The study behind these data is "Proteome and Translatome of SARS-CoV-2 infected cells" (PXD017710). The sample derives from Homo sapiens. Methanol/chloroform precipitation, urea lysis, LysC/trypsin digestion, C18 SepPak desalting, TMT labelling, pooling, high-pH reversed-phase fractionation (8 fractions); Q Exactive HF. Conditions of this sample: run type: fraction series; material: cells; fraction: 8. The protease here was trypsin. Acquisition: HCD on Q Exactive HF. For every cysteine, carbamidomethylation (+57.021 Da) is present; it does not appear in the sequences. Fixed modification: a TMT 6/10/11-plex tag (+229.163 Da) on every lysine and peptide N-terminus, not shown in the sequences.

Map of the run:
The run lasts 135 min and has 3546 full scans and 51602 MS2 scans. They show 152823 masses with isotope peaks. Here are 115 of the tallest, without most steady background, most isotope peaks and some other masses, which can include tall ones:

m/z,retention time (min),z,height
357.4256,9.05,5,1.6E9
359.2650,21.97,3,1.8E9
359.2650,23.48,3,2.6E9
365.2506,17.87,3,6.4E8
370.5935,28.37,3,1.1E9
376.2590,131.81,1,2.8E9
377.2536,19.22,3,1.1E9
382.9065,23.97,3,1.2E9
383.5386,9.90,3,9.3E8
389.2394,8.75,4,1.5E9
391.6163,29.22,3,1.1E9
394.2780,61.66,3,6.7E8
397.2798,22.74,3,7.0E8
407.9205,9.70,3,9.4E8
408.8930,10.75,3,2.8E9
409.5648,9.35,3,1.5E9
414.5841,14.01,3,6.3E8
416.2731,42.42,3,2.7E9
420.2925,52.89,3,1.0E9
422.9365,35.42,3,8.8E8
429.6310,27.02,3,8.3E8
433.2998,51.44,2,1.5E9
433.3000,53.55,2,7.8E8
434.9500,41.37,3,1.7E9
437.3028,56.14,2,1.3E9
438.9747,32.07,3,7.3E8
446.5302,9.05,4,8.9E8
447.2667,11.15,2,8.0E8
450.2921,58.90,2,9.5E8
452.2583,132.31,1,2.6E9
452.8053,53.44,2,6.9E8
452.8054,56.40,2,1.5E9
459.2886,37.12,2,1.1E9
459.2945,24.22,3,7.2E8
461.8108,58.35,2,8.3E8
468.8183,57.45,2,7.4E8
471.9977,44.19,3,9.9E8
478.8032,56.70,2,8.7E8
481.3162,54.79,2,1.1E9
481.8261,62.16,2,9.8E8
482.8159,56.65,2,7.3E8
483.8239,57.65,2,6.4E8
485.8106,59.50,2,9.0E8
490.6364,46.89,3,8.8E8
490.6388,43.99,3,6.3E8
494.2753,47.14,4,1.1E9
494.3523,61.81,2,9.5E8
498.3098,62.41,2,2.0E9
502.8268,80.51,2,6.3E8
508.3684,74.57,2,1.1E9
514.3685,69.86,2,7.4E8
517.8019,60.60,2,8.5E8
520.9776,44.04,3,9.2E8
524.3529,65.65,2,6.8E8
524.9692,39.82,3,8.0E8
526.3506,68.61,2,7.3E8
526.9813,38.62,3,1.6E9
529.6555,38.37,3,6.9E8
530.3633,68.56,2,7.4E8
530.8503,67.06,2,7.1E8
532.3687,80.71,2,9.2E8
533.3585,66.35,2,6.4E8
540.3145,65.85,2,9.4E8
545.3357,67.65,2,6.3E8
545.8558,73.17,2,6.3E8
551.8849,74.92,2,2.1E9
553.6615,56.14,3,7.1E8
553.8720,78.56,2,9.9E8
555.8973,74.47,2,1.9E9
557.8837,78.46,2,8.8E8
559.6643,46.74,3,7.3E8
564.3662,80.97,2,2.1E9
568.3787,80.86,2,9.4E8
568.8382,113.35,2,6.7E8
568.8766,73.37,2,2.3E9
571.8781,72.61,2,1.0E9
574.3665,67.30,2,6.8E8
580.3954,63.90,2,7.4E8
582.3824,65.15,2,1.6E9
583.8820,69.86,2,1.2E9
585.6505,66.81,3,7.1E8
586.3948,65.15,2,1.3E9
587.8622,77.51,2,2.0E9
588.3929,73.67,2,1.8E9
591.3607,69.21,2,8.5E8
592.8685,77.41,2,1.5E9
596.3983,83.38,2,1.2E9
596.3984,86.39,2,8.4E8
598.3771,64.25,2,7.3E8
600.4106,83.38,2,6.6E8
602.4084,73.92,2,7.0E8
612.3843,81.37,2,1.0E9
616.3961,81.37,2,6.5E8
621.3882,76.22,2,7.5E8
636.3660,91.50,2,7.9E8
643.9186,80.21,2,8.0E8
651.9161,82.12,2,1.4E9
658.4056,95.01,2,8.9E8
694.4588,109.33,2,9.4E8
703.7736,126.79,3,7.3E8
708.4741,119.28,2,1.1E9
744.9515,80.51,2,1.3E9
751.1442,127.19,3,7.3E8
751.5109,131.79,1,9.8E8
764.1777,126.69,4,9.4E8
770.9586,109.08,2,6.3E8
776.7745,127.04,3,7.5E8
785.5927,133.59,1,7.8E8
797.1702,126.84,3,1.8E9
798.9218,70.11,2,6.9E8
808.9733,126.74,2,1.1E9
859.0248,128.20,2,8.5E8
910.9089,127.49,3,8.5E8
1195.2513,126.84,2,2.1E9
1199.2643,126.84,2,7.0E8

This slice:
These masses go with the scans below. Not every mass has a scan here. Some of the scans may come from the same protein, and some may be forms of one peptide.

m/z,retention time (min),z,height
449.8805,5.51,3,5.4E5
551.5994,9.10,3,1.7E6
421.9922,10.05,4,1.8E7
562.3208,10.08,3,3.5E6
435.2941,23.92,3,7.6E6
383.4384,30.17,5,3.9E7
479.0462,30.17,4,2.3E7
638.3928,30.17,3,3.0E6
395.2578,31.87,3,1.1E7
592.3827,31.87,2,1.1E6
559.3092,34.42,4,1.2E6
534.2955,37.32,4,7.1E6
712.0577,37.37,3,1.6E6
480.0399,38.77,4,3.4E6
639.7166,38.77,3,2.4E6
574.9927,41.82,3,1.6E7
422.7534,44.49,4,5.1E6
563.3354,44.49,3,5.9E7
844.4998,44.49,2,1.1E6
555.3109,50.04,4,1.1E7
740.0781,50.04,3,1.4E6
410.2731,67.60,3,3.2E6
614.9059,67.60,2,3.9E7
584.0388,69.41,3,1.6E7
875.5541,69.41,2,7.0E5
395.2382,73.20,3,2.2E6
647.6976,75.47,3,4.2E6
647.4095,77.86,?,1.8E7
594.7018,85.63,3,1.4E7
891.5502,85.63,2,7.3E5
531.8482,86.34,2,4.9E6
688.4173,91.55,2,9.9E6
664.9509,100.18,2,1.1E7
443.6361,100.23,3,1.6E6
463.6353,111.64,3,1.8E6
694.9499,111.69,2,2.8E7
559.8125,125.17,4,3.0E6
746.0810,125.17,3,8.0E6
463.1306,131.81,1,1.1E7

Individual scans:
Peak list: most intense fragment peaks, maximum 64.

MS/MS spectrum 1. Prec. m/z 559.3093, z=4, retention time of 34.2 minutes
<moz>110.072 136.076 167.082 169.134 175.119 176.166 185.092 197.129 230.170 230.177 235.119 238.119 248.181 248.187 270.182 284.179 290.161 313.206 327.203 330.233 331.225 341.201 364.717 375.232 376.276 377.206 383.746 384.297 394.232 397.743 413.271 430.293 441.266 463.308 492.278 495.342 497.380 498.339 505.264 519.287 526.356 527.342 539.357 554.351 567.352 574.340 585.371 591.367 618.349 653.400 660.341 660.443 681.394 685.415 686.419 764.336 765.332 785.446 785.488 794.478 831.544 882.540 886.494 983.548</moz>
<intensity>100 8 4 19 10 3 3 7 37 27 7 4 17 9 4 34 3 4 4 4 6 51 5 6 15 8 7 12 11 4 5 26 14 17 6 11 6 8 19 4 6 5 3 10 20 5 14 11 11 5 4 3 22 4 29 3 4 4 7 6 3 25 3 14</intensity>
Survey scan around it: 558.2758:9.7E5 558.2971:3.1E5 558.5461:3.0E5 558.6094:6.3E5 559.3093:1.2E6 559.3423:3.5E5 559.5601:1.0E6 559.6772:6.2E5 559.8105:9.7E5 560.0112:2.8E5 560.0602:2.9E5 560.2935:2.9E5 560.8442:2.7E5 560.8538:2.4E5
Peptide: M(ox)QLPSAAGLHPTGHQSK, probability 99%
Source protein: Ribosome biogenesis regulatory protein homolog (RRS1, Q15050)
Fragment ions: 110.072 imm. H, 230.170 cleaved tag, 505.264 b2, 463.308 y2, 376.276 y1, 441.266 b2-CH4SO, 983.548 y7, 591.367 y3, 618.349 b3, 554.351 b3-CH4SO, 377.206 b1, 492.278 y7^2, 574.340 y3-NH3, 364.717 y4^2, 785.446 y5, 886.494 y6

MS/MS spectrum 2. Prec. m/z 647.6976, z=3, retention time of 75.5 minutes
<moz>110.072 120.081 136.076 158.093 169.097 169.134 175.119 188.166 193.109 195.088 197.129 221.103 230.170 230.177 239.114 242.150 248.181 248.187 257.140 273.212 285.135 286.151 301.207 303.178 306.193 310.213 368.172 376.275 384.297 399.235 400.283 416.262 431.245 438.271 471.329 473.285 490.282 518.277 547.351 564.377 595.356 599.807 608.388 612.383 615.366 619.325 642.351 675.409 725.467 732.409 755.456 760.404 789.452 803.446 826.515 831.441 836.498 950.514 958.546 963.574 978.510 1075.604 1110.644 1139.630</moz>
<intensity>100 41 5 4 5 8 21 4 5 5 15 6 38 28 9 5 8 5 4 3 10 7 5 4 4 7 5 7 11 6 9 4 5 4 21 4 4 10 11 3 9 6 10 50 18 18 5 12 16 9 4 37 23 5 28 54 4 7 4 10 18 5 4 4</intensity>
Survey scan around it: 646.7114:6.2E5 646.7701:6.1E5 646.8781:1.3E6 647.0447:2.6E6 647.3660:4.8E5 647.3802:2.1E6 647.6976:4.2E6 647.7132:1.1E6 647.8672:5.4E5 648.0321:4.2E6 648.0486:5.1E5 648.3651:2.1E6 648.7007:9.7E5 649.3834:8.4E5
Peptide: GGSSEIAFHTIPVIQR, probability 99%
Source protein: All-trans-retinol 13,14-reductase (RETSAT, Q6NUM9)
Fragment ions: 110.072 imm. H, 831.441 b7, 612.383 y5, 120.081 imm. F, 230.170 cleaved tag, 760.404 b6, 826.515 y7, 175.119 y1, 978.510 b8, 725.467 y6, 197.129 int. PV, 518.277 b4, 285.135 int. FH, 963.574 y8, 595.356 y5-NH3, 239.114 int. HT, 732.409 a6, 169.134 int. PV-CO, 286.151 y2-NH3, 310.213 int. IPV, 950.514 a8, 221.103 int. HT-H2O, 599.807 b10-H2O^2, 399.235 y3-NH3, 803.446 a7, 242.150 int. IQ, 431.245 b3, 257.140 int. FH-CO, 158.093 y1-NH3, 438.271 int. PVIQ, 490.282 a4, 473.285 y8-H2O^2, 1110.644 y9, 303.178 y2, 416.262 y3

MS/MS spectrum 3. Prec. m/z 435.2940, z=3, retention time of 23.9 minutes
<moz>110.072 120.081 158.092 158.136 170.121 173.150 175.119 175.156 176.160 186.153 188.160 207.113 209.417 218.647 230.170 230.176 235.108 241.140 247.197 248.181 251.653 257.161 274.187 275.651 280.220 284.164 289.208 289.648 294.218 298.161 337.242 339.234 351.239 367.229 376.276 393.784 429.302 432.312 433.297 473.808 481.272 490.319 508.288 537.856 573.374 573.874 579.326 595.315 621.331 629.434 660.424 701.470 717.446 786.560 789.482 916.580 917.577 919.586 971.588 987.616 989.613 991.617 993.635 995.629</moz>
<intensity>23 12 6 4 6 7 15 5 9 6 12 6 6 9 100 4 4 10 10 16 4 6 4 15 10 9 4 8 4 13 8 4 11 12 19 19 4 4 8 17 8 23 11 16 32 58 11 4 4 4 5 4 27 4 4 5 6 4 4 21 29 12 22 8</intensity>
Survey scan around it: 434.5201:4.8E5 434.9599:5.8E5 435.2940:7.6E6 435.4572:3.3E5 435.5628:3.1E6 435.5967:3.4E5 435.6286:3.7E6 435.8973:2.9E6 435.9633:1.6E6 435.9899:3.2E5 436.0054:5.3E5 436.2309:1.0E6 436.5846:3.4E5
Peptide: KGGLGGK, probability 90%
Source protein: Ribosome biogenesis regulatory protein homolog (RRS1, Q15050)
Fragment ions: 230.170 cleaved tag, 717.446 y6, 490.319 y3, 376.276 y1, 351.239 b3^2, 433.297 y2, 660.424 y5, 294.218 b1^2, 701.470 b3

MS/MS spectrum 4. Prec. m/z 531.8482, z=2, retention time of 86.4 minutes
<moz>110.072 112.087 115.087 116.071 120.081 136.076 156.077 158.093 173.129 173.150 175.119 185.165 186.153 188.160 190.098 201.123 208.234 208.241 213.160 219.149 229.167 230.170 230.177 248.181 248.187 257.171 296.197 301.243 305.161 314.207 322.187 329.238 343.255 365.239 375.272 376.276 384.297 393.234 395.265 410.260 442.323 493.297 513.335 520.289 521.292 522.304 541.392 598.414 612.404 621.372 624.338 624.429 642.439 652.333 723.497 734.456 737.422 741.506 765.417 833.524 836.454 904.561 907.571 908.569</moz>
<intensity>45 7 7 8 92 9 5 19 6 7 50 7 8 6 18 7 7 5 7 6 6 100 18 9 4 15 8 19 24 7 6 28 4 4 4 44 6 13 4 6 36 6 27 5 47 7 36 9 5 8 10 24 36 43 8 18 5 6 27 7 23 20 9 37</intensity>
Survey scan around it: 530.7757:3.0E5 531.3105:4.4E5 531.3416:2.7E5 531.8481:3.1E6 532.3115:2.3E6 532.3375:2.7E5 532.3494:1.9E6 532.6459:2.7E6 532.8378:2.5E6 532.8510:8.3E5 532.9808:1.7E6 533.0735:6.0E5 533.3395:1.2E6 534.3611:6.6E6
Peptide: VLVTVFR, probability 99%
Source protein: Elongator complex protein 1 (ELP1, O95163)
Fragment ions: 230.170 cleaved tag, 120.081 imm. F, 175.119 y1, 541.392 b3, 442.323 b2, 642.439 b4, 329.238 b1, 305.161 y2-NH3, 624.429 b4-H2O, 301.243 a1, 158.093 y1-NH3, 734.456 y6, 621.372 y5, 296.197 int. LVT-H2O, 723.497 b5-H2O, 522.304 y4, 112.087 imm. R-NH3, 314.207 int. LVT, 322.187 y2, 741.506 b5

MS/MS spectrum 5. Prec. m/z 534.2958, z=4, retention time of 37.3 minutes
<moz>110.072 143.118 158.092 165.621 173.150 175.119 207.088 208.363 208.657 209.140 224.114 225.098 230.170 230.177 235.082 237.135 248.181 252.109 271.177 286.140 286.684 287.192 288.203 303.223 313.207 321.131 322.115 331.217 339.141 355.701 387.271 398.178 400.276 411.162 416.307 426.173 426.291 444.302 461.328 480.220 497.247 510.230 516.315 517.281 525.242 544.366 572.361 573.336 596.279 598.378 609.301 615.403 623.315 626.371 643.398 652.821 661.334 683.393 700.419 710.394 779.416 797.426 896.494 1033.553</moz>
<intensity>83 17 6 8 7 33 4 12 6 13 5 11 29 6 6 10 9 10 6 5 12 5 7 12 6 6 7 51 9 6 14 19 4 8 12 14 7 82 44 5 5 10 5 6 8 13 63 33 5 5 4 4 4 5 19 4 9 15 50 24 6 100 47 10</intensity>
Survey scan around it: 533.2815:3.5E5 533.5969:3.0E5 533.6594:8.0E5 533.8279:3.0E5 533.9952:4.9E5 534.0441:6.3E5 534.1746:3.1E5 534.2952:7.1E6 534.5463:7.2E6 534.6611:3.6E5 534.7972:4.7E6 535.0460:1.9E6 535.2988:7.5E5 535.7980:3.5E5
Peptide: TLQAGLSSNHVSHGEVLR, probability 99%
Source protein: Elongator complex protein 1 (ELP1, O95163)
Fragment ions: 797.426 y7, 110.072 imm. H, 444.302 b2, 572.361 b3, 331.217 b1, 700.419 b5, 896.494 y8, 573.336 y5, 175.119 y1, 230.170 cleaved tag, 710.394 y6, 643.398 b4, 683.393 b5-NH3, 387.271 y3, 426.173 int. SSNH, 209.140 int. HV-CO, 544.366 a3, 416.307 a2, 303.223 a1, 225.098 int. SH, 1033.553 y9, 252.109 int. NH, 237.135 int. HV, 339.141 int. SNH, 661.334 y12^2, 411.162 int. SHGE, 288.203 y2, 426.291 b2-H2O, 271.177 y2-NH3, 517.281 y9^2, 779.416 y7-H2O, 158.092 y1-NH3, 355.701 y6^2, 321.131 int. SNH-H2O, 626.371 b4-NH3, 224.114 int. NH-CO, 286.140 int. GEV, 516.315 y4, 615.403 a4, 207.088 int. SH-H2O, 652.821 y12-NH3^2, 609.301 y11-NH3^2

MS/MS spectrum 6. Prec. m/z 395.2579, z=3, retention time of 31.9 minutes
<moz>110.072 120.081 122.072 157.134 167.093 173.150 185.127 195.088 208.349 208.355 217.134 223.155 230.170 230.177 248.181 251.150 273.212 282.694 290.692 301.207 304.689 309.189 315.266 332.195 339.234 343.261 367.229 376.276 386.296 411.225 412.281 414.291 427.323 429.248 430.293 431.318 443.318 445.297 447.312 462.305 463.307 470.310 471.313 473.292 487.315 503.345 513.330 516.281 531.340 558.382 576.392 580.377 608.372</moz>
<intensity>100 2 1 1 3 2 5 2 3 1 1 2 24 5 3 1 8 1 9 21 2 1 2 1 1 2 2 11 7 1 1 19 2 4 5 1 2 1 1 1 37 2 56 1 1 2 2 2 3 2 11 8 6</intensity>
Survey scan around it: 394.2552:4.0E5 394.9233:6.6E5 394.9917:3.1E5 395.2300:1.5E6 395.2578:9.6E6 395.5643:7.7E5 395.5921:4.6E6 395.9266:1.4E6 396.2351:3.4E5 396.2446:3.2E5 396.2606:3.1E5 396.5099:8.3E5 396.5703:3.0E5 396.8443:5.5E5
Peptide: AIGHLSK, probability 98%
Source protein: Elongator complex protein 1 (ELP1, O95163)
Fragment ions: 110.072 imm. H, 471.313 b3, 463.307 y2, 230.170 cleaved tag, 301.207 b1, 414.291 b2, 576.392 y3, 376.276 y1, 273.212 a1, 580.377 a4, 386.296 a2, 608.372 b4, 167.093 int. GH-CO, 304.689 b4^2, 443.318 a3, 223.155 y2-H2O^2, 558.382 y3-H2O, 195.088 int. GH, 445.297 y2-H2O, 251.150 int. HL

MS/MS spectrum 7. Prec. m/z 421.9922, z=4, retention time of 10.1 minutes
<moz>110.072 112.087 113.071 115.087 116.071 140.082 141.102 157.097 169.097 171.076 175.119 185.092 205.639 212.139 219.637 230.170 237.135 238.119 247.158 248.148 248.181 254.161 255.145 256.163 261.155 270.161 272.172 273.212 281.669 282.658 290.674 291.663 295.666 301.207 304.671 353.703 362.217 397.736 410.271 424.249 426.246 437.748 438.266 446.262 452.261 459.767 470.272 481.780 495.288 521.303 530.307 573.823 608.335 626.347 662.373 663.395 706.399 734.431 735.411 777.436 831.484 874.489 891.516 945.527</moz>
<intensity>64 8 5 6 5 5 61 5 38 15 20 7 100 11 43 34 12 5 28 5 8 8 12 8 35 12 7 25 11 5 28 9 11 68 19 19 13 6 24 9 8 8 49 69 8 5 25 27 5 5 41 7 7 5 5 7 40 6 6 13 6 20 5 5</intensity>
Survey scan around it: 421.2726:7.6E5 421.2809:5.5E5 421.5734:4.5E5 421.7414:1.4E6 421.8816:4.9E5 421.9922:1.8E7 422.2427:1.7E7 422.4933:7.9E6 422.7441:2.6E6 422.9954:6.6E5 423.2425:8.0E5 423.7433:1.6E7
Peptide: AHTSPAPAPRPTPR, probability 99%
Source protein: Arf-GAP with Rho-GAP domain, ANK repeat and PH domain-containing protein 1 (ARAP1, Q96P48)
Fragment ions: 446.262 y8^2, 301.207 b1, 110.072 imm. H, 141.102 int. PA-CO, 438.266 b2, 219.637 b2^2, 530.307 y10^2, 706.399 y6-NH3, 169.097 int. PA, 261.155 b3-H2O^2, 230.170 cleaved tag, 481.780 y9^2, 470.272 y4, 273.212 a1, 410.271 a2, 175.119 y1, 874.489 y8-NH3, 304.671 b4-H2O^2, 353.703 y6-NH3^2, 362.217 y6^2, 777.436 y7-NH3, 255.145 y2-NH3, 270.161 b3^2, 112.087 imm. R-NH3, 437.748 y8-NH3^2, 452.261 y4-H2O, 254.161 y2-H2O, 272.172 y2, 573.823 y11^2, 185.092 int. SP, 397.736 y7^2, 891.516 y8, 945.527 y9-NH3, 157.097 int. SP-CO, 521.303 b3-H2O, 626.347 b4

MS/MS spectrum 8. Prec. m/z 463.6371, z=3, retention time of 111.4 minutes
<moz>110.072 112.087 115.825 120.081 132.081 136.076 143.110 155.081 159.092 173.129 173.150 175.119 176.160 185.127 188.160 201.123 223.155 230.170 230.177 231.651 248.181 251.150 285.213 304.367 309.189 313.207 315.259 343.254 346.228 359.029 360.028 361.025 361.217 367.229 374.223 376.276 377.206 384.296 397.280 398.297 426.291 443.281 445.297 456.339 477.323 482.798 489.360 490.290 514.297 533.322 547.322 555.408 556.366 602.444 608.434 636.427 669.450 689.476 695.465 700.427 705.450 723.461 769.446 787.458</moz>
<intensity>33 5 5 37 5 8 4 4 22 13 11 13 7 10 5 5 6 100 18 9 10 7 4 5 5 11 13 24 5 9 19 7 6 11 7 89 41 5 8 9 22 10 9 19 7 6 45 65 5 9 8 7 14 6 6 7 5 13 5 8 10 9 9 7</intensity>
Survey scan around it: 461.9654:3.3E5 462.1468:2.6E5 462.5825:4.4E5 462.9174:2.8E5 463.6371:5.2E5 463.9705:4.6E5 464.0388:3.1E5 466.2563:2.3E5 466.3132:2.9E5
Peptide: M(ox)LPLSLLK, probability 99%
Source protein: U6 snRNA-associated Sm-like protein LSm4 (LSM4, Q9Y4Z0)
Fragment ions: 230.170 cleaved tag, 376.276 y1, 490.290 b2, 489.360 y2, 377.206 b1, 426.291 b2-CH4SO, 689.476 y4, 769.446 b5-H2O, 723.461 b5-CH4SO, 700.427 b4, 787.458 b5, 636.427 b4-CH4SO, 602.444 y3

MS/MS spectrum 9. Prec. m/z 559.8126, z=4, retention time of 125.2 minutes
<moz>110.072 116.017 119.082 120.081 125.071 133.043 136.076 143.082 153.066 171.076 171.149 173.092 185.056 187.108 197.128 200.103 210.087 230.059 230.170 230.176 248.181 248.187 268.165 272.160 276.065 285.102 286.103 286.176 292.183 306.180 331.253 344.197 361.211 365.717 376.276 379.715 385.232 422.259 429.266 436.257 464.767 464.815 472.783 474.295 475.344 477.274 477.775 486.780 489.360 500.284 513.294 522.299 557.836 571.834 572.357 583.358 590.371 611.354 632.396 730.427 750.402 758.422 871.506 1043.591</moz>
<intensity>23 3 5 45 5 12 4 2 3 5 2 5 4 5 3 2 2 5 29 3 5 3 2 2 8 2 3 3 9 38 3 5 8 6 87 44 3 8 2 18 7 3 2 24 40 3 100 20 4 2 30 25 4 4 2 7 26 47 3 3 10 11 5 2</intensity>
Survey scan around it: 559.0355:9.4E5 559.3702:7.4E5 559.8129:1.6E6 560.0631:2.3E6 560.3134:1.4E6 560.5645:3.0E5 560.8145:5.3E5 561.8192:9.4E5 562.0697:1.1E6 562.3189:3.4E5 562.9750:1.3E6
Peptide: MLHFLTAVVGSTCDVK, probability 99%
Source protein: Ataxin-2-like protein (ATXN2L, Q8WWM7)
Fragment ions: 477.775 b6-H2O^2, 376.276 y1, 611.354 b3, 120.081 imm. F, 379.715 b4^2, 475.344 y2, 306.180 b3^2, 513.294 b7-H2O^2, 230.170 cleaved tag, 590.371 y3, 522.299 b7^2, 474.295 b2, 110.072 imm. H, 486.780 b6^2, 436.257 b5^2, 133.043 imm. C(cam), 758.422 b4, 750.402 y4, 361.211 b1, 276.065 int. CD, 583.358 a3, 871.506 b5, 173.092 int. TA, 571.834 b8^2, 730.427 a4, 286.176 int. LTA, 1043.591 b7, 272.160 int. TAV, 268.165 int. LTA-H2O, 572.357 y3-H2O

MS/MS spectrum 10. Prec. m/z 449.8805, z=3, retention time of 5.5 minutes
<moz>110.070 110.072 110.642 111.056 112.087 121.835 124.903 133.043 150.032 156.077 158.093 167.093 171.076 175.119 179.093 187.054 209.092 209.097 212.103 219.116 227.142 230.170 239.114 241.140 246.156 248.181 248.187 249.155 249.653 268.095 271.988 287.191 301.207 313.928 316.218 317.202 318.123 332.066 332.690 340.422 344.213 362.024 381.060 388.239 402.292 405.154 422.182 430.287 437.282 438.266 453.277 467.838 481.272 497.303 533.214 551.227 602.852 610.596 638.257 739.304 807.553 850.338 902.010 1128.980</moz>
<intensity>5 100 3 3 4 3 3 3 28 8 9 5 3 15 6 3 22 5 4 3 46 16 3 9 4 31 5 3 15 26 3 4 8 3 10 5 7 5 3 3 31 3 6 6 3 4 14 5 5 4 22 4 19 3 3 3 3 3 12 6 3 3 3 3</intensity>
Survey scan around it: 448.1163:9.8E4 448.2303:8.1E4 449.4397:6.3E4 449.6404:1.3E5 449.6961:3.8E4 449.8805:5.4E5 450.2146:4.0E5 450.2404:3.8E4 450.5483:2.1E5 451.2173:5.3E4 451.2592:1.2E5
Peptide: GGHQTSESCR, probability 99%
Source protein: Desmocollin-2 (DSC2, Q02487)
Fragment ions: 110.072 imm. H, 344.213 b2, 453.277 a3, 481.272 b3, 230.170 cleaved tag, 175.119 y1, 422.182 y3, 638.257 y5, 316.218 a2, 158.093 y1-NH3, 241.140 b3^2, 318.123 y2-NH3, 739.304 y6, 112.087 imm. R-NH3, 405.154 y3-NH3, 287.191 b1, 133.043 imm. C(cam), 551.227 y4, 850.338 y7-NH3, 533.214 y4-H2O

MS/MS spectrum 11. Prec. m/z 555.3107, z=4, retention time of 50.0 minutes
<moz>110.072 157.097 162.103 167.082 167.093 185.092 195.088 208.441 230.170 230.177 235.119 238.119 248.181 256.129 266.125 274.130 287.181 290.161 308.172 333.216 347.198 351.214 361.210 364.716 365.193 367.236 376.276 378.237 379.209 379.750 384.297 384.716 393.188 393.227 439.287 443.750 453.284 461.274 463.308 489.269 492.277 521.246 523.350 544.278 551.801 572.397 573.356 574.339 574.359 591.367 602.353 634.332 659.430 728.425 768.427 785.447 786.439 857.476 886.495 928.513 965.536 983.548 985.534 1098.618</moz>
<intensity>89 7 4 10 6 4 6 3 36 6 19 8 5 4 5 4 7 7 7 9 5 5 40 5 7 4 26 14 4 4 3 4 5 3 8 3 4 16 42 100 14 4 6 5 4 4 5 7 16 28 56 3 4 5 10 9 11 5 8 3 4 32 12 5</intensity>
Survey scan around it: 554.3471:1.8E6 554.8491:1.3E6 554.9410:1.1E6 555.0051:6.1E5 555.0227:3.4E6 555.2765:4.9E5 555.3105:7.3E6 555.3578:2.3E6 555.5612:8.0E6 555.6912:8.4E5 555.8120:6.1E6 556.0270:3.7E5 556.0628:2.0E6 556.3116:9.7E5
Relative to scan 1, this peptide measures about 15.99 Da lighter. Shared peaks include scan 1's y1, y2, y3, y4^2, y5, y6, y7 and y7^2. Moved by the same mass: that scan's b1 to 361.210, b2 to 489.269, b3 to 602.353.
Peptide: MQLPSAAGLHPTGHQSK, probability 99%
Source protein: Ribosome biogenesis regulatory protein homolog (RRS1, Q15050)
Fragment ions: 489.269 b2, 110.072 imm. H, 602.353 b3, 463.308 y2, 361.210 b1, 230.170 cleaved tag, 983.548 y7, 591.367 y3, 376.276 y1, 235.119 int. HP, 461.274 a2, 574.359 a3, 492.277 y7^2, 985.534 b8, 786.439 b5, 768.427 b5-H2O, 167.082 int. PS-H2O, 785.447 y5, 333.216 a1, 886.495 y6, 238.119 int. PSA-H2O, 574.339 y3-NH3, 287.181 y3-H2O^2, 308.172 int. GLH, 157.097 int. PS-CO, 167.093 int. GH-CO, 195.088 int. GH, 857.476 b6, 728.425 y4, 573.356 y3-H2O, 1098.618 b9, 364.716 y4^2, 266.125 int. HQ, 393.188 int. HPTG, 965.536 y7-H2O, 256.129 int. PSA, 551.801 y8-H2O^2, 185.092 int. PS, 521.246 int. PTGHQ, 379.209 int. AGLH, 384.716 y5-NH3^2, 928.513 b7, 393.227 y5^2, 443.750 y6^2

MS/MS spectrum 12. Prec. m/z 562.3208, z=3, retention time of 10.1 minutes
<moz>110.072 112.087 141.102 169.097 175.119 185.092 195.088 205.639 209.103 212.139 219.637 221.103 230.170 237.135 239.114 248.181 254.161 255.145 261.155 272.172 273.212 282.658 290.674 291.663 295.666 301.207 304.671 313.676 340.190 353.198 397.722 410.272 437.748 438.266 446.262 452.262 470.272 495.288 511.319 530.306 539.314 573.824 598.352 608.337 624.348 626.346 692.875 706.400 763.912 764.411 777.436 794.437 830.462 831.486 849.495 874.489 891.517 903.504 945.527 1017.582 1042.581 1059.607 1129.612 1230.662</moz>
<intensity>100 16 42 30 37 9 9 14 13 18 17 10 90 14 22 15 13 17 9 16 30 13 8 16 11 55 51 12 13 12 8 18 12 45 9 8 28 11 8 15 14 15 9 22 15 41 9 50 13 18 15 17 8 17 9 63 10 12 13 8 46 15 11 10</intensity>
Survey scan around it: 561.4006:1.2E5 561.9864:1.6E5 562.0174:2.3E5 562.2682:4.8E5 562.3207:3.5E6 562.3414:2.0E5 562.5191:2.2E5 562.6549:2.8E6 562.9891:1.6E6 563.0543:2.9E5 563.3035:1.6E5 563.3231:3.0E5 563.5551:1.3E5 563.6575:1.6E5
Same neutral mass as scan 7, at another charge and at about the same time. Recurring here: that scan's b4, y1, y2, y4, y8, y8^2, y10^2 and y11^2.
Peptide: AHTSPAPAPRPTPR, probability 99%
Source protein: Arf-GAP with Rho-GAP domain, ANK repeat and PH domain-containing protein 1 (ARAP1, Q96P48)
Fragment ions: 110.072 imm. H, 230.170 cleaved tag, 874.489 y8-NH3, 301.207 b1, 304.671 b4-H2O^2, 706.400 y6-NH3, 1042.581 y10-NH3, 438.266 b2, 141.102 int. PA-CO, 626.346 b4, 175.119 y1, 169.097 int. PA, 273.212 a1, 470.272 y4, 239.114 int. HT, 410.272 a2, 794.437 b6, 255.145 y2-NH3, 219.637 b2^2, 112.087 imm. R-NH3, 272.172 y2, 573.824 y11^2, 530.306 y10^2, 777.436 y7-NH3, 624.348 y12^2, 1059.607 y10, 539.314 b3, 945.527 y9-NH3, 254.161 y2-H2O, 353.198 b5-H2O^2, 437.748 y8-NH3^2, 313.676 b4^2, 1129.612 y11-NH3, 891.517 y8, 221.103 int. HT-H2O, 1230.662 y12-NH3, 598.352 a4, 261.155 b3-H2O^2, 446.262 y8^2, 185.092 int. SP, 692.875 y13^2, 511.319 a3, 452.262 y4-H2O, 397.722 b6^2

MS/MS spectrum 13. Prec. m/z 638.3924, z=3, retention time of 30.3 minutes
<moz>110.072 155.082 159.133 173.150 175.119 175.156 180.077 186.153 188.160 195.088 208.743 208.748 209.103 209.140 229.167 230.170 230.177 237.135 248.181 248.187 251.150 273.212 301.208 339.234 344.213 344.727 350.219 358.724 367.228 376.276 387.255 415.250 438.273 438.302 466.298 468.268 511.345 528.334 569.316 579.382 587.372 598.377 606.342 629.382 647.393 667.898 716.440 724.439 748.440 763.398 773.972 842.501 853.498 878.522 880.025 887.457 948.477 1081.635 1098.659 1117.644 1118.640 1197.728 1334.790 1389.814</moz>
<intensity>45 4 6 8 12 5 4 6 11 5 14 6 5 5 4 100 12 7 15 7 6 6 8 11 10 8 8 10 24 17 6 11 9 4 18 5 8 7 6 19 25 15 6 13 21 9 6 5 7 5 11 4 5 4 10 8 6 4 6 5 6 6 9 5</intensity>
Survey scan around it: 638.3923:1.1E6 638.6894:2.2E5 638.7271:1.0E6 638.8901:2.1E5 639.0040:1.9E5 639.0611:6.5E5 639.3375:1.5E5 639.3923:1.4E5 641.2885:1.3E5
Peptide: HVLHVQLNRPNK, probability 99%
Source protein: Delta(3,5)-Delta(2,4)-dienoyl-CoA isomerase, mitochondrial (ECH1, Q13011)
Fragment ions: 230.170 cleaved tag, 110.072 imm. H, 587.372 y3, 367.228 b1, 579.382 b3, 466.298 b2, 376.276 y1, 339.234 a1, 773.972 y11^2, 358.724 b4^2, 1334.790 y9, 667.898 y9^2, 350.219 int. VLH, 1197.728 y8, 1098.659 y7, 716.440 b4, 724.439 y10^2, 1081.635 y7-NH3, 438.302 a2

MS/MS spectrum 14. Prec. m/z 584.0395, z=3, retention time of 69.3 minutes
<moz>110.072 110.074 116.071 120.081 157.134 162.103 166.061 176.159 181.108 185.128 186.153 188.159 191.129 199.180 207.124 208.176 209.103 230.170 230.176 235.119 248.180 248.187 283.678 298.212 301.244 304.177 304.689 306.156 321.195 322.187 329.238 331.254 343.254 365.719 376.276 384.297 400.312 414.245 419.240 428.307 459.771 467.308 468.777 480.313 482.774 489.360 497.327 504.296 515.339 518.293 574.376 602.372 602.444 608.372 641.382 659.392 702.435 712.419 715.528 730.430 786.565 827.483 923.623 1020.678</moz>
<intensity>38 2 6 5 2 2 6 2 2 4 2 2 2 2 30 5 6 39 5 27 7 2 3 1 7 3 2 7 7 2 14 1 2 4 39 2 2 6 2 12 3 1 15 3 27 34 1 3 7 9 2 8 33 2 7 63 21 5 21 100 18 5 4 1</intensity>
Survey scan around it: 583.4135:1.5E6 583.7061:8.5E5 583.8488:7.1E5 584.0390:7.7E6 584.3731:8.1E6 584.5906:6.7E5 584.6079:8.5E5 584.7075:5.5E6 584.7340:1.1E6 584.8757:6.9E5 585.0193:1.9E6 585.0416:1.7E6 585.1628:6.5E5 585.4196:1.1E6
Peptide: VVSSGAPHAILLK, probability 99%
Source protein: All-trans-retinol 13,14-reductase (RETSAT, Q6NUM9)
Fragment ions: 730.430 b6, 659.392 b5, 376.276 y1, 230.170 cleaved tag, 110.072 imm. H, 489.360 y2, 602.444 y3, 207.124 int. PH-CO, 235.119 int. PH, 482.774 b8^2, 702.435 y12-H2O^2, 715.528 y4, 786.565 y5, 329.238 b1, 428.307 b2, 518.293 b9^2, 602.372 b4, 515.339 b3, 301.244 a1, 641.382 b5-H2O, 306.156 int. APH, 209.103 int. HA, 827.483 b7, 712.419 b6-H2O, 923.623 y6, 185.128 int. AI, 322.187 int. HAI, 157.134 int. AI-CO, 181.108 int. HA-CO, 419.240 int. PHAI, 574.376 a4, 400.312 a2, 497.327 b3-H2O, 1020.678 y7, 298.212 int. AIL

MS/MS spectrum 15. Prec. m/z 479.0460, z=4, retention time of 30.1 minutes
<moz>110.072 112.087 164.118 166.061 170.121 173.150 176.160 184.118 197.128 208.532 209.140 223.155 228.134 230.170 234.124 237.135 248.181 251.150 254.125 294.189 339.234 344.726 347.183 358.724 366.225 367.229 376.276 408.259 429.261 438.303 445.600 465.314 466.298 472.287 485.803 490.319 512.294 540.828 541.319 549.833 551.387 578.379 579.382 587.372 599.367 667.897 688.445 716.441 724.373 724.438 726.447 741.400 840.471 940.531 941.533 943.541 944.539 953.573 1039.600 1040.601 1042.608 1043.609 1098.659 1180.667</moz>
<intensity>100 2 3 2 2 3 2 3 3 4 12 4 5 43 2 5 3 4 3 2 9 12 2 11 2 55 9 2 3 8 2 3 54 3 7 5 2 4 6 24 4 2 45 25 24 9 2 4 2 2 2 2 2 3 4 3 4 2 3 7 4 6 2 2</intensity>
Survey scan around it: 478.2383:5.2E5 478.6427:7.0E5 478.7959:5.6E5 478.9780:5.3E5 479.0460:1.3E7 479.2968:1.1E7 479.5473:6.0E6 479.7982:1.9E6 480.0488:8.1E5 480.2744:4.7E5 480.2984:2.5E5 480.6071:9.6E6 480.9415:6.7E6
Same neutral mass as scan 13, at another charge and at about the same time. Shared peaks include that scan's b3, b4, b4^2, y1, y3, y7, y9^2 and y10^2.
Peptide: HVLHVQLNRPNK, probability 99%
Source protein: Delta(3,5)-Delta(2,4)-dienoyl-CoA isomerase, mitochondrial (ECH1, Q13011)
Fragment ions: 110.072 imm. H, 367.229 b1, 466.298 b2, 579.382 b3, 230.170 cleaved tag, 587.372 y3, 549.833 y7^2, 599.367 y8^2, 209.140 int. HV-CO, 358.724 b4^2, 376.276 y1, 339.234 a1, 667.897 y9^2, 438.303 a2, 485.803 y6^2, 541.319 y7-NH3^2, 228.134 int. VQ, 237.135 int. HV, 490.319 y2, 551.387 a3, 223.155 int. LH-CO, 251.150 int. LH, 716.441 b4, 184.118 b1^2, 429.261 y5^2, 472.287 b6^2, 726.447 y4-NH3, 512.294 int. QLNR, 445.600 y9^3, 112.087 imm. R-NH3, 408.259 b5^2, 953.573 y6-NH3, 724.438 y10^2, 1098.659 y7, 688.445 a4, 294.189 y3^2

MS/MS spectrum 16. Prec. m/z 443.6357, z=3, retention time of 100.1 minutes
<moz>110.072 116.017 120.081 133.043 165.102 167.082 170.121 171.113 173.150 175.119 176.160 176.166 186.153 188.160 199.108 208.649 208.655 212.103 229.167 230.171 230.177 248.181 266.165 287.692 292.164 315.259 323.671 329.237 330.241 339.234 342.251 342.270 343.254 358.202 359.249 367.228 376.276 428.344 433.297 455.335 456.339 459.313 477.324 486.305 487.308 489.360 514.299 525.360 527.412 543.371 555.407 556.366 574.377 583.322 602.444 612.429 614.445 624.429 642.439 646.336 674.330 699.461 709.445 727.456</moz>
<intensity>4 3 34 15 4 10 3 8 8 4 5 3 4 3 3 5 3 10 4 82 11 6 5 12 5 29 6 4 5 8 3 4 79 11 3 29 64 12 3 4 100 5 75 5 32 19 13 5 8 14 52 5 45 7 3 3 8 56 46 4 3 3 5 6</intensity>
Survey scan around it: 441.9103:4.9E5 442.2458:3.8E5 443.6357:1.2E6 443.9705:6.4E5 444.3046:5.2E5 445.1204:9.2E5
Peptide: LLVSLPTK, probability 99%
Source protein: Arf-GAP with Rho-GAP domain, ANK repeat and PH domain-containing protein 1 (ARAP1, Q96P48)
Fragment ions: 456.339 b2, 230.171 cleaved tag, 343.254 b1, 477.324 y2, 376.276 y1, 624.429 b4-H2O, 555.407 b3, 642.439 b4, 574.377 y3, 315.259 a1, 428.344 a2, 287.692 y3^2, 527.412 a3, 171.113 int. PT-CO, 614.445 a4, 556.366 y3-H2O, 459.313 y2-H2O, 199.108 int. PT, 359.249 y1-NH3

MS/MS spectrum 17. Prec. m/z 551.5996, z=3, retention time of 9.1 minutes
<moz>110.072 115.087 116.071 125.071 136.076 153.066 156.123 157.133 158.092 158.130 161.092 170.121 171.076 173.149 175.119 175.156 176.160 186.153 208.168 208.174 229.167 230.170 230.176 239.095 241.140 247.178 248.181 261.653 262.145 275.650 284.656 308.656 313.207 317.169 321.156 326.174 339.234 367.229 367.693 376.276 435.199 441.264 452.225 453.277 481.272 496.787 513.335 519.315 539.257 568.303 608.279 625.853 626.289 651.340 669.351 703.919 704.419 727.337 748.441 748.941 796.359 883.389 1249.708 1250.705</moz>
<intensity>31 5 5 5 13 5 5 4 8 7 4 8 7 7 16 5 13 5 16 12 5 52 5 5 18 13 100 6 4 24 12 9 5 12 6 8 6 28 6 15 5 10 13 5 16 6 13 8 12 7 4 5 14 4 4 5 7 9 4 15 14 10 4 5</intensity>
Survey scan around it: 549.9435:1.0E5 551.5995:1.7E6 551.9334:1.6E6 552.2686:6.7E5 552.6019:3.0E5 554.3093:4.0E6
Peptide: none found

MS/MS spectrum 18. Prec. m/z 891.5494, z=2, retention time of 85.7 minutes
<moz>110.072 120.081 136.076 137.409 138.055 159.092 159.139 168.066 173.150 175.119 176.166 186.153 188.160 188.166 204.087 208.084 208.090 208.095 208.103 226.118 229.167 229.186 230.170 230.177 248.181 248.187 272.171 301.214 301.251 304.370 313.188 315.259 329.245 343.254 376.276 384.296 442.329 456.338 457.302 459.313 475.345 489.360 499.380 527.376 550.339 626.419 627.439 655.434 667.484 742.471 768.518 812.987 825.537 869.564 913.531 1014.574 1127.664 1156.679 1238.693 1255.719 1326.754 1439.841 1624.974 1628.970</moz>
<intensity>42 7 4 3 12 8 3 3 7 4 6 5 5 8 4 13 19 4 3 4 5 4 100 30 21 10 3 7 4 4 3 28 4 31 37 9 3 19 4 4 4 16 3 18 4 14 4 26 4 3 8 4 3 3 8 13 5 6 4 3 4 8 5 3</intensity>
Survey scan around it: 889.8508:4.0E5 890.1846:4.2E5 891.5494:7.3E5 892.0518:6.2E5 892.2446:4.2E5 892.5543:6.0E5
Peptide: ILAQITGTEHLK, probability 99%
Source protein: PDZ and LIM domain protein 5 (PDLIM5, Q96HC4)
Fragment ions: 230.170 cleaved tag, 110.072 imm. H, 376.276 y1, 343.254 b1, 315.259 a1, 655.434 b4, 456.338 b2, 527.376 b3, 489.360 y2, 626.419 y3, 1014.574 y7, 768.518 b5, 913.531 y6, 1439.841 y11, 1156.679 b9, 1127.664 y8, 1326.754 y10, 627.439 a4, 1238.693 y9-NH3, 499.380 a3, 869.564 b6, 313.188 int. LAQ, 1255.719 y9

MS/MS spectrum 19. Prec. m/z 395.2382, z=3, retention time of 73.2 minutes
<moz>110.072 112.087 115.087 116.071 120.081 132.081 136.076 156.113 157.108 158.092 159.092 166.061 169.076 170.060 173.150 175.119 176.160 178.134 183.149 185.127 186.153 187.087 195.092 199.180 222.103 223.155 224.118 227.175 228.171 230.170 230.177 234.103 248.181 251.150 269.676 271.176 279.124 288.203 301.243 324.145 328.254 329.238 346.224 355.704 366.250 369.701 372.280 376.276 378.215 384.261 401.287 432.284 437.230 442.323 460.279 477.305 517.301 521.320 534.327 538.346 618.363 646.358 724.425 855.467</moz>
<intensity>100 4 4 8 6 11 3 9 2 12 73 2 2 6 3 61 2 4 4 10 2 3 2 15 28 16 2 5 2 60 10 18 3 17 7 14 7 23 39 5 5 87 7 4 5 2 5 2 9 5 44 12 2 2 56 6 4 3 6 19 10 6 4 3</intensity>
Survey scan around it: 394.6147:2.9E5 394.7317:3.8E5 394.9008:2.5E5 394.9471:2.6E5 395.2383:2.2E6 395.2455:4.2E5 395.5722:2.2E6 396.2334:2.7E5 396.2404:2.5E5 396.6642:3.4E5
Peptide: VMWHLLR, probability 99%
Source protein: F-box/LRR-repeat protein 12 (FBXL12, Q9NXK8)
Fragment ions: 110.072 imm. H, 329.238 b1, 159.092 imm. W, 175.119 y1, 230.170 cleaved tag, 460.279 b2, 401.287 y3, 301.243 a1, 288.203 y2, 538.346 y4, 251.150 int. HL, 223.155 int. HL-CO, 199.180 int. LL-CO, 271.176 y2-NH3, 158.092 y1-NH3, 432.284 a2, 618.363 a3, 269.676 y4^2, 646.358 b3, 227.175 int. LL, 384.261 y3-NH3, 324.145 int. WH, 724.425 y5, 112.087 imm. R-NH3, 855.467 y6, 521.320 y4-NH3, 437.230 int. WHL, 157.108 y1-H2O

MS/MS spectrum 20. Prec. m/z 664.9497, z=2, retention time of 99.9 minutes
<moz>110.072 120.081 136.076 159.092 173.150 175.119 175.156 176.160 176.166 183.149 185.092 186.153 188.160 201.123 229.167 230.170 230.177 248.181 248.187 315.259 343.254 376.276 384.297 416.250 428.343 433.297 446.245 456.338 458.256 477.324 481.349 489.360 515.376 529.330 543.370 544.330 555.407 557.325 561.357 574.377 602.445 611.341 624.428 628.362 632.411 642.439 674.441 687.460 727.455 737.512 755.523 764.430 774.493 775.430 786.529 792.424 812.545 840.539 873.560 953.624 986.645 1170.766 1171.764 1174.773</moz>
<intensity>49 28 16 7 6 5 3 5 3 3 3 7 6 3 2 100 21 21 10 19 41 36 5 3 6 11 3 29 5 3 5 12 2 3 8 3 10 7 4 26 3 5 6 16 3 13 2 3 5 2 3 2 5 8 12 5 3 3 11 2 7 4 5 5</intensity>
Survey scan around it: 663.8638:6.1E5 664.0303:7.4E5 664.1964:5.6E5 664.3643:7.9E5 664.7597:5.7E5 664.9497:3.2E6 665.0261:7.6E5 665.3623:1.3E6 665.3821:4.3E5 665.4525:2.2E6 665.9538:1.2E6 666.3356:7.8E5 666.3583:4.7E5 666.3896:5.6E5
The same neutral mass as scan 16, in a different charge state and at about the same time. Recurring here: scan 16's b1, b2, b3, b4, y1, y2 and y3.
Peptide: LLVSLPTK, probability 99%
Source protein: Arf-GAP with Rho-GAP domain, ANK repeat and PH domain-containing protein 1 (ARAP1, Q96P48)
Fragment ions: 230.170 cleaved tag, 343.254 b1, 376.276 y1, 456.338 b2, 574.377 y3, 315.259 a1, 642.439 b4, 873.560 y6, 555.407 b3, 986.645 y7, 428.343 a2, 624.428 b4-H2O, 774.493 y5, 687.460 y4, 477.324 y2, 755.523 b5, 737.512 b5-H2O, 953.624 b7

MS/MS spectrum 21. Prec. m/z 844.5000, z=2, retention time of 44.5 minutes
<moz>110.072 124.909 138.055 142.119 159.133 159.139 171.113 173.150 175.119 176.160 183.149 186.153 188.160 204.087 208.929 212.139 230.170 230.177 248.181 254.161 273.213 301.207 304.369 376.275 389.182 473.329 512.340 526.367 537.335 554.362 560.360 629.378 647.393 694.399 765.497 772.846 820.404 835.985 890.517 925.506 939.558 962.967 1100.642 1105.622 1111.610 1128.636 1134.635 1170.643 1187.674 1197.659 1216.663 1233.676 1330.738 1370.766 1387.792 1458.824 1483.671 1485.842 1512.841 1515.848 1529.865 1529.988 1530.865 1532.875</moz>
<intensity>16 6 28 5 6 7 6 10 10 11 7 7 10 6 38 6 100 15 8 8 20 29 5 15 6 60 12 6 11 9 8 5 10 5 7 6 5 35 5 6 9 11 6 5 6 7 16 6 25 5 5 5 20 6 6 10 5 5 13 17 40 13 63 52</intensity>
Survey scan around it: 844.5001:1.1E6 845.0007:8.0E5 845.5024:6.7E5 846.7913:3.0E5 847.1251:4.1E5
Peptide: APRPFGSVSSPK, probability 99%
Source protein: PDZ and LIM domain protein 5 (PDLIM5, Q96HC4)
Fragment ions: 230.170 cleaved tag, 473.329 y2, 835.985 precursor-NH3^2, 301.207 b1, 273.213 a1, 1134.635 y9, 376.275 y1, 537.335 b3-NH3, 647.393 y4, 554.362 b3, 560.360 y3, 1128.636 b9, 925.506 b7-NH3, 1111.610 b9-NH3, 1100.642 a9, 1370.766 y11-NH3, 526.367 a3, 1387.792 y11, 389.182 int. PFGS, 890.517 y7, 629.378 y4-H2O, 1197.659 b10-H2O, 694.399 y11^2

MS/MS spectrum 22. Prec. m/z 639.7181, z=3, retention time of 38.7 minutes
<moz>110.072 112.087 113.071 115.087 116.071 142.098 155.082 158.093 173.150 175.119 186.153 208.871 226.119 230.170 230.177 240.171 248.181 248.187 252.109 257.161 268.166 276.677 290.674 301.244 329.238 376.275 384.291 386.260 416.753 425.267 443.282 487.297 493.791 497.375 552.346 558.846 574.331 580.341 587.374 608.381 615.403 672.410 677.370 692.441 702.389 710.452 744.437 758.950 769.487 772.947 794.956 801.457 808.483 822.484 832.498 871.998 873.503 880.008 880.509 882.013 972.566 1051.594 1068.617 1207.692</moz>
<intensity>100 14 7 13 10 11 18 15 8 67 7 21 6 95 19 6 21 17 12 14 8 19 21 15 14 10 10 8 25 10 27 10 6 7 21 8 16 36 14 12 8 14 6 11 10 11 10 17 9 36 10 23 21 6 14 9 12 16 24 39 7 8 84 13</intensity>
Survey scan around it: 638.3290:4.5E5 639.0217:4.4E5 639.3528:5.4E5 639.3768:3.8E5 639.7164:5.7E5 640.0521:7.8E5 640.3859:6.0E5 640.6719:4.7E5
Peptide: VGGHLRPGIVQSGGVVR, probability 99%
Source protein: Basement membrane-specific heparan sulfate proteoglycan core protein (HSPG2, P98160)
Fragment ions: 110.072 imm. H, 230.170 cleaved tag, 1068.617 y11, 175.119 y1, 580.341 b4, 772.947 b14^2, 443.282 b3, 416.753 b6-NH3^2, 801.457 y8, 552.346 a4, 290.674 b4^2, 155.082 int. PG, 574.331 y6, 158.093 y1-NH3, 301.244 a1, 832.498 b6-NH3, 672.410 b11^2, 112.087 imm. R-NH3, 257.161 y2-NH3, 329.238 b1, 1207.692 y12-NH3, 252.109 int. GGH, 608.381 b10^2, 702.389 y7, 744.437 b13^2, 794.956 y16^2, 487.297 y5, 425.267 b6^2, 268.166 int. PGI, 558.846 b9^2, 386.260 b2, 1051.594 y11-NH3, 822.484 b15^2, 493.791 b8-NH3^2

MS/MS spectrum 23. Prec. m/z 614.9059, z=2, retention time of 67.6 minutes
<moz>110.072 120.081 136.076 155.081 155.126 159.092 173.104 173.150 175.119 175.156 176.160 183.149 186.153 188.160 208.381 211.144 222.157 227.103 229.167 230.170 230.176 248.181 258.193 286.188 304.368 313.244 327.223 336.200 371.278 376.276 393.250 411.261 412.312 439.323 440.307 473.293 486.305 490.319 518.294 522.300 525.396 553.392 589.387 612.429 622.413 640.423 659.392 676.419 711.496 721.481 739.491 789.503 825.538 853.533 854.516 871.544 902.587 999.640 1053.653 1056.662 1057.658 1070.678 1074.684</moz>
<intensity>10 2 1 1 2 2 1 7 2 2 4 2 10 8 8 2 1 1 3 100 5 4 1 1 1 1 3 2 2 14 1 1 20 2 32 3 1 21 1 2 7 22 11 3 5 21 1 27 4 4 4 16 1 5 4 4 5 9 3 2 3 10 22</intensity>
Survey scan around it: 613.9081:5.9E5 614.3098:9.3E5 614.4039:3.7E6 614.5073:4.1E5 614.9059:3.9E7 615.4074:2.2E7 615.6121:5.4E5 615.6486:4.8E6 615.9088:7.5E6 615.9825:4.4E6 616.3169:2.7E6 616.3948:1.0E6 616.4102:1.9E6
Peptide: PLLSVNK, probability 99%
Source protein: Ataxin-2-like protein (ATXN2L, Q8WWM7)
Fragment ions: 230.170 cleaved tag, 440.307 b2, 676.419 y4, 553.392 b3, 490.319 y2, 640.423 b4, 412.312 a2, 789.503 y5, 376.276 y1, 589.387 y3, 525.396 a3, 622.413 b4-H2O, 902.587 y6, 853.533 b6, 739.491 b5, 721.481 b5-H2O, 711.496 a5, 327.223 b1, 612.429 a4, 473.293 y2-NH3, 825.538 a6, 659.392 y4-NH3

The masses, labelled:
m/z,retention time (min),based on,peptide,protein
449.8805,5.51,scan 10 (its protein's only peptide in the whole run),GGHQTSESCR,DSC2 (rests on one peptide)
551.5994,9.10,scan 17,no label,-
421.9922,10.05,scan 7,AHTSPAPAPRPTPR,ARAP1
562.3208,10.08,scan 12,AHTSPAPAPRPTPR,ARAP1
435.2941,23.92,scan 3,KGGLGGK,RRS1
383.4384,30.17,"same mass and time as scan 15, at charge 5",HVLHVQLNRPNK,ECH1
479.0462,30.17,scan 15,HVLHVQLNRPNK,ECH1
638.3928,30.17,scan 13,HVLHVQLNRPNK,ECH1
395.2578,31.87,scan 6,AIGHLSK,ELP1
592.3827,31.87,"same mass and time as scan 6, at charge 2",AIGHLSK,ELP1
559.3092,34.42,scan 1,M(ox)QLPSAAGLHPTGHQSK,RRS1
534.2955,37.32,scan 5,TLQAGLSSNHVSHGEVLR,ELP1
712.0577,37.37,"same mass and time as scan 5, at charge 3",TLQAGLSSNHVSHGEVLR,ELP1
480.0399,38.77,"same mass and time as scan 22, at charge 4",VGGHLRPGIVQSGGVVR,HSPG2
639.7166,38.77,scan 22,VGGHLRPGIVQSGGVVR,HSPG2
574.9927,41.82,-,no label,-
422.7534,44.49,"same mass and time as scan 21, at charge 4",APRPFGSVSSPK,PDLIM5
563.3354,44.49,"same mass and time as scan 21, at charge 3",APRPFGSVSSPK,PDLIM5
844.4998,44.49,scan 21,APRPFGSVSSPK,PDLIM5
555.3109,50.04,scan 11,MQLPSAAGLHPTGHQSK,RRS1
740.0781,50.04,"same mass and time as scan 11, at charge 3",MQLPSAAGLHPTGHQSK,RRS1
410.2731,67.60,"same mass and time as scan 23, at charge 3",PLLSVNK,ATXN2L
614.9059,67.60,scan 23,PLLSVNK,ATXN2L
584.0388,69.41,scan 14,VVSSGAPHAILLK,RETSAT
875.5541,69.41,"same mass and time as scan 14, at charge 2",VVSSGAPHAILLK,RETSAT
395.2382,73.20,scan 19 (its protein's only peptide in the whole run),VMWHLLR,FBXL12 (rests on one peptide)
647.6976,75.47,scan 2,GGSSEIAFHTIPVIQR,RETSAT
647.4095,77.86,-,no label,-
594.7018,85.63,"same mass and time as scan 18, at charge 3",ILAQITGTEHLK,PDLIM5
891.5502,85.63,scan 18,ILAQITGTEHLK,PDLIM5
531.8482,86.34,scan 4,VLVTVFR,ELP1
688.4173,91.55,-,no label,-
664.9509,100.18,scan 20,LLVSLPTK,ARAP1
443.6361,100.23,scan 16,LLVSLPTK,ARAP1
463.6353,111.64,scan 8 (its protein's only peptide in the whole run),M(ox)LPLSLLK,LSM4 (rests on one peptide)
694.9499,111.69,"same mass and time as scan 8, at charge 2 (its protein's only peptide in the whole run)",M(ox)LPLSLLK,LSM4 (rests on one peptide)
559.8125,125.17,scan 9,MLHFLTAVVGSTCDVK,ATXN2L
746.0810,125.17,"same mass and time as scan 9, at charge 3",MLHFLTAVVGSTCDVK,ATXN2L
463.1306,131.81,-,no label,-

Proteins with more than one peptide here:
- Scans 1, 3 and 11: 2 peptides of Ribosome biogenesis regulatory protein homolog (RRS1, Q15050). These scans cover residues 199-215 and 335-341 of its 365 residues.
- Scans 2 and 14: 2 peptides of All-trans-retinol 13,14-reductase (RETSAT, Q6NUM9). These scans cover residues 200-212 and 294-309 of its 610 residues.
- Scans 4, 5 and 6: 3 peptides of Elongator complex protein 1 (ELP1, O95163). These scans cover residues 399-405, 672-689 and 946-952 of its 1332 residues.
- Scans 7, 12, 16 and 20: 2 peptides of Arf-GAP with Rho-GAP domain, ANK repeat and PH domain-containing protein 1 (ARAP1, Q96P48). These scans cover residues 67-80 and 167-174 of its 1450 residues.
- Scans 9 and 23: 2 peptides of Ataxin-2-like protein (ATXN2L, Q8WWM7). These scans cover residues 123-138 and 671-677 of its 1075 residues.
- Scans 18 and 21: 2 peptides of PDZ and LIM domain protein 5 (PDLIM5, Q96HC4). These scans cover residues 128-139 and 285-296 of its 596 residues.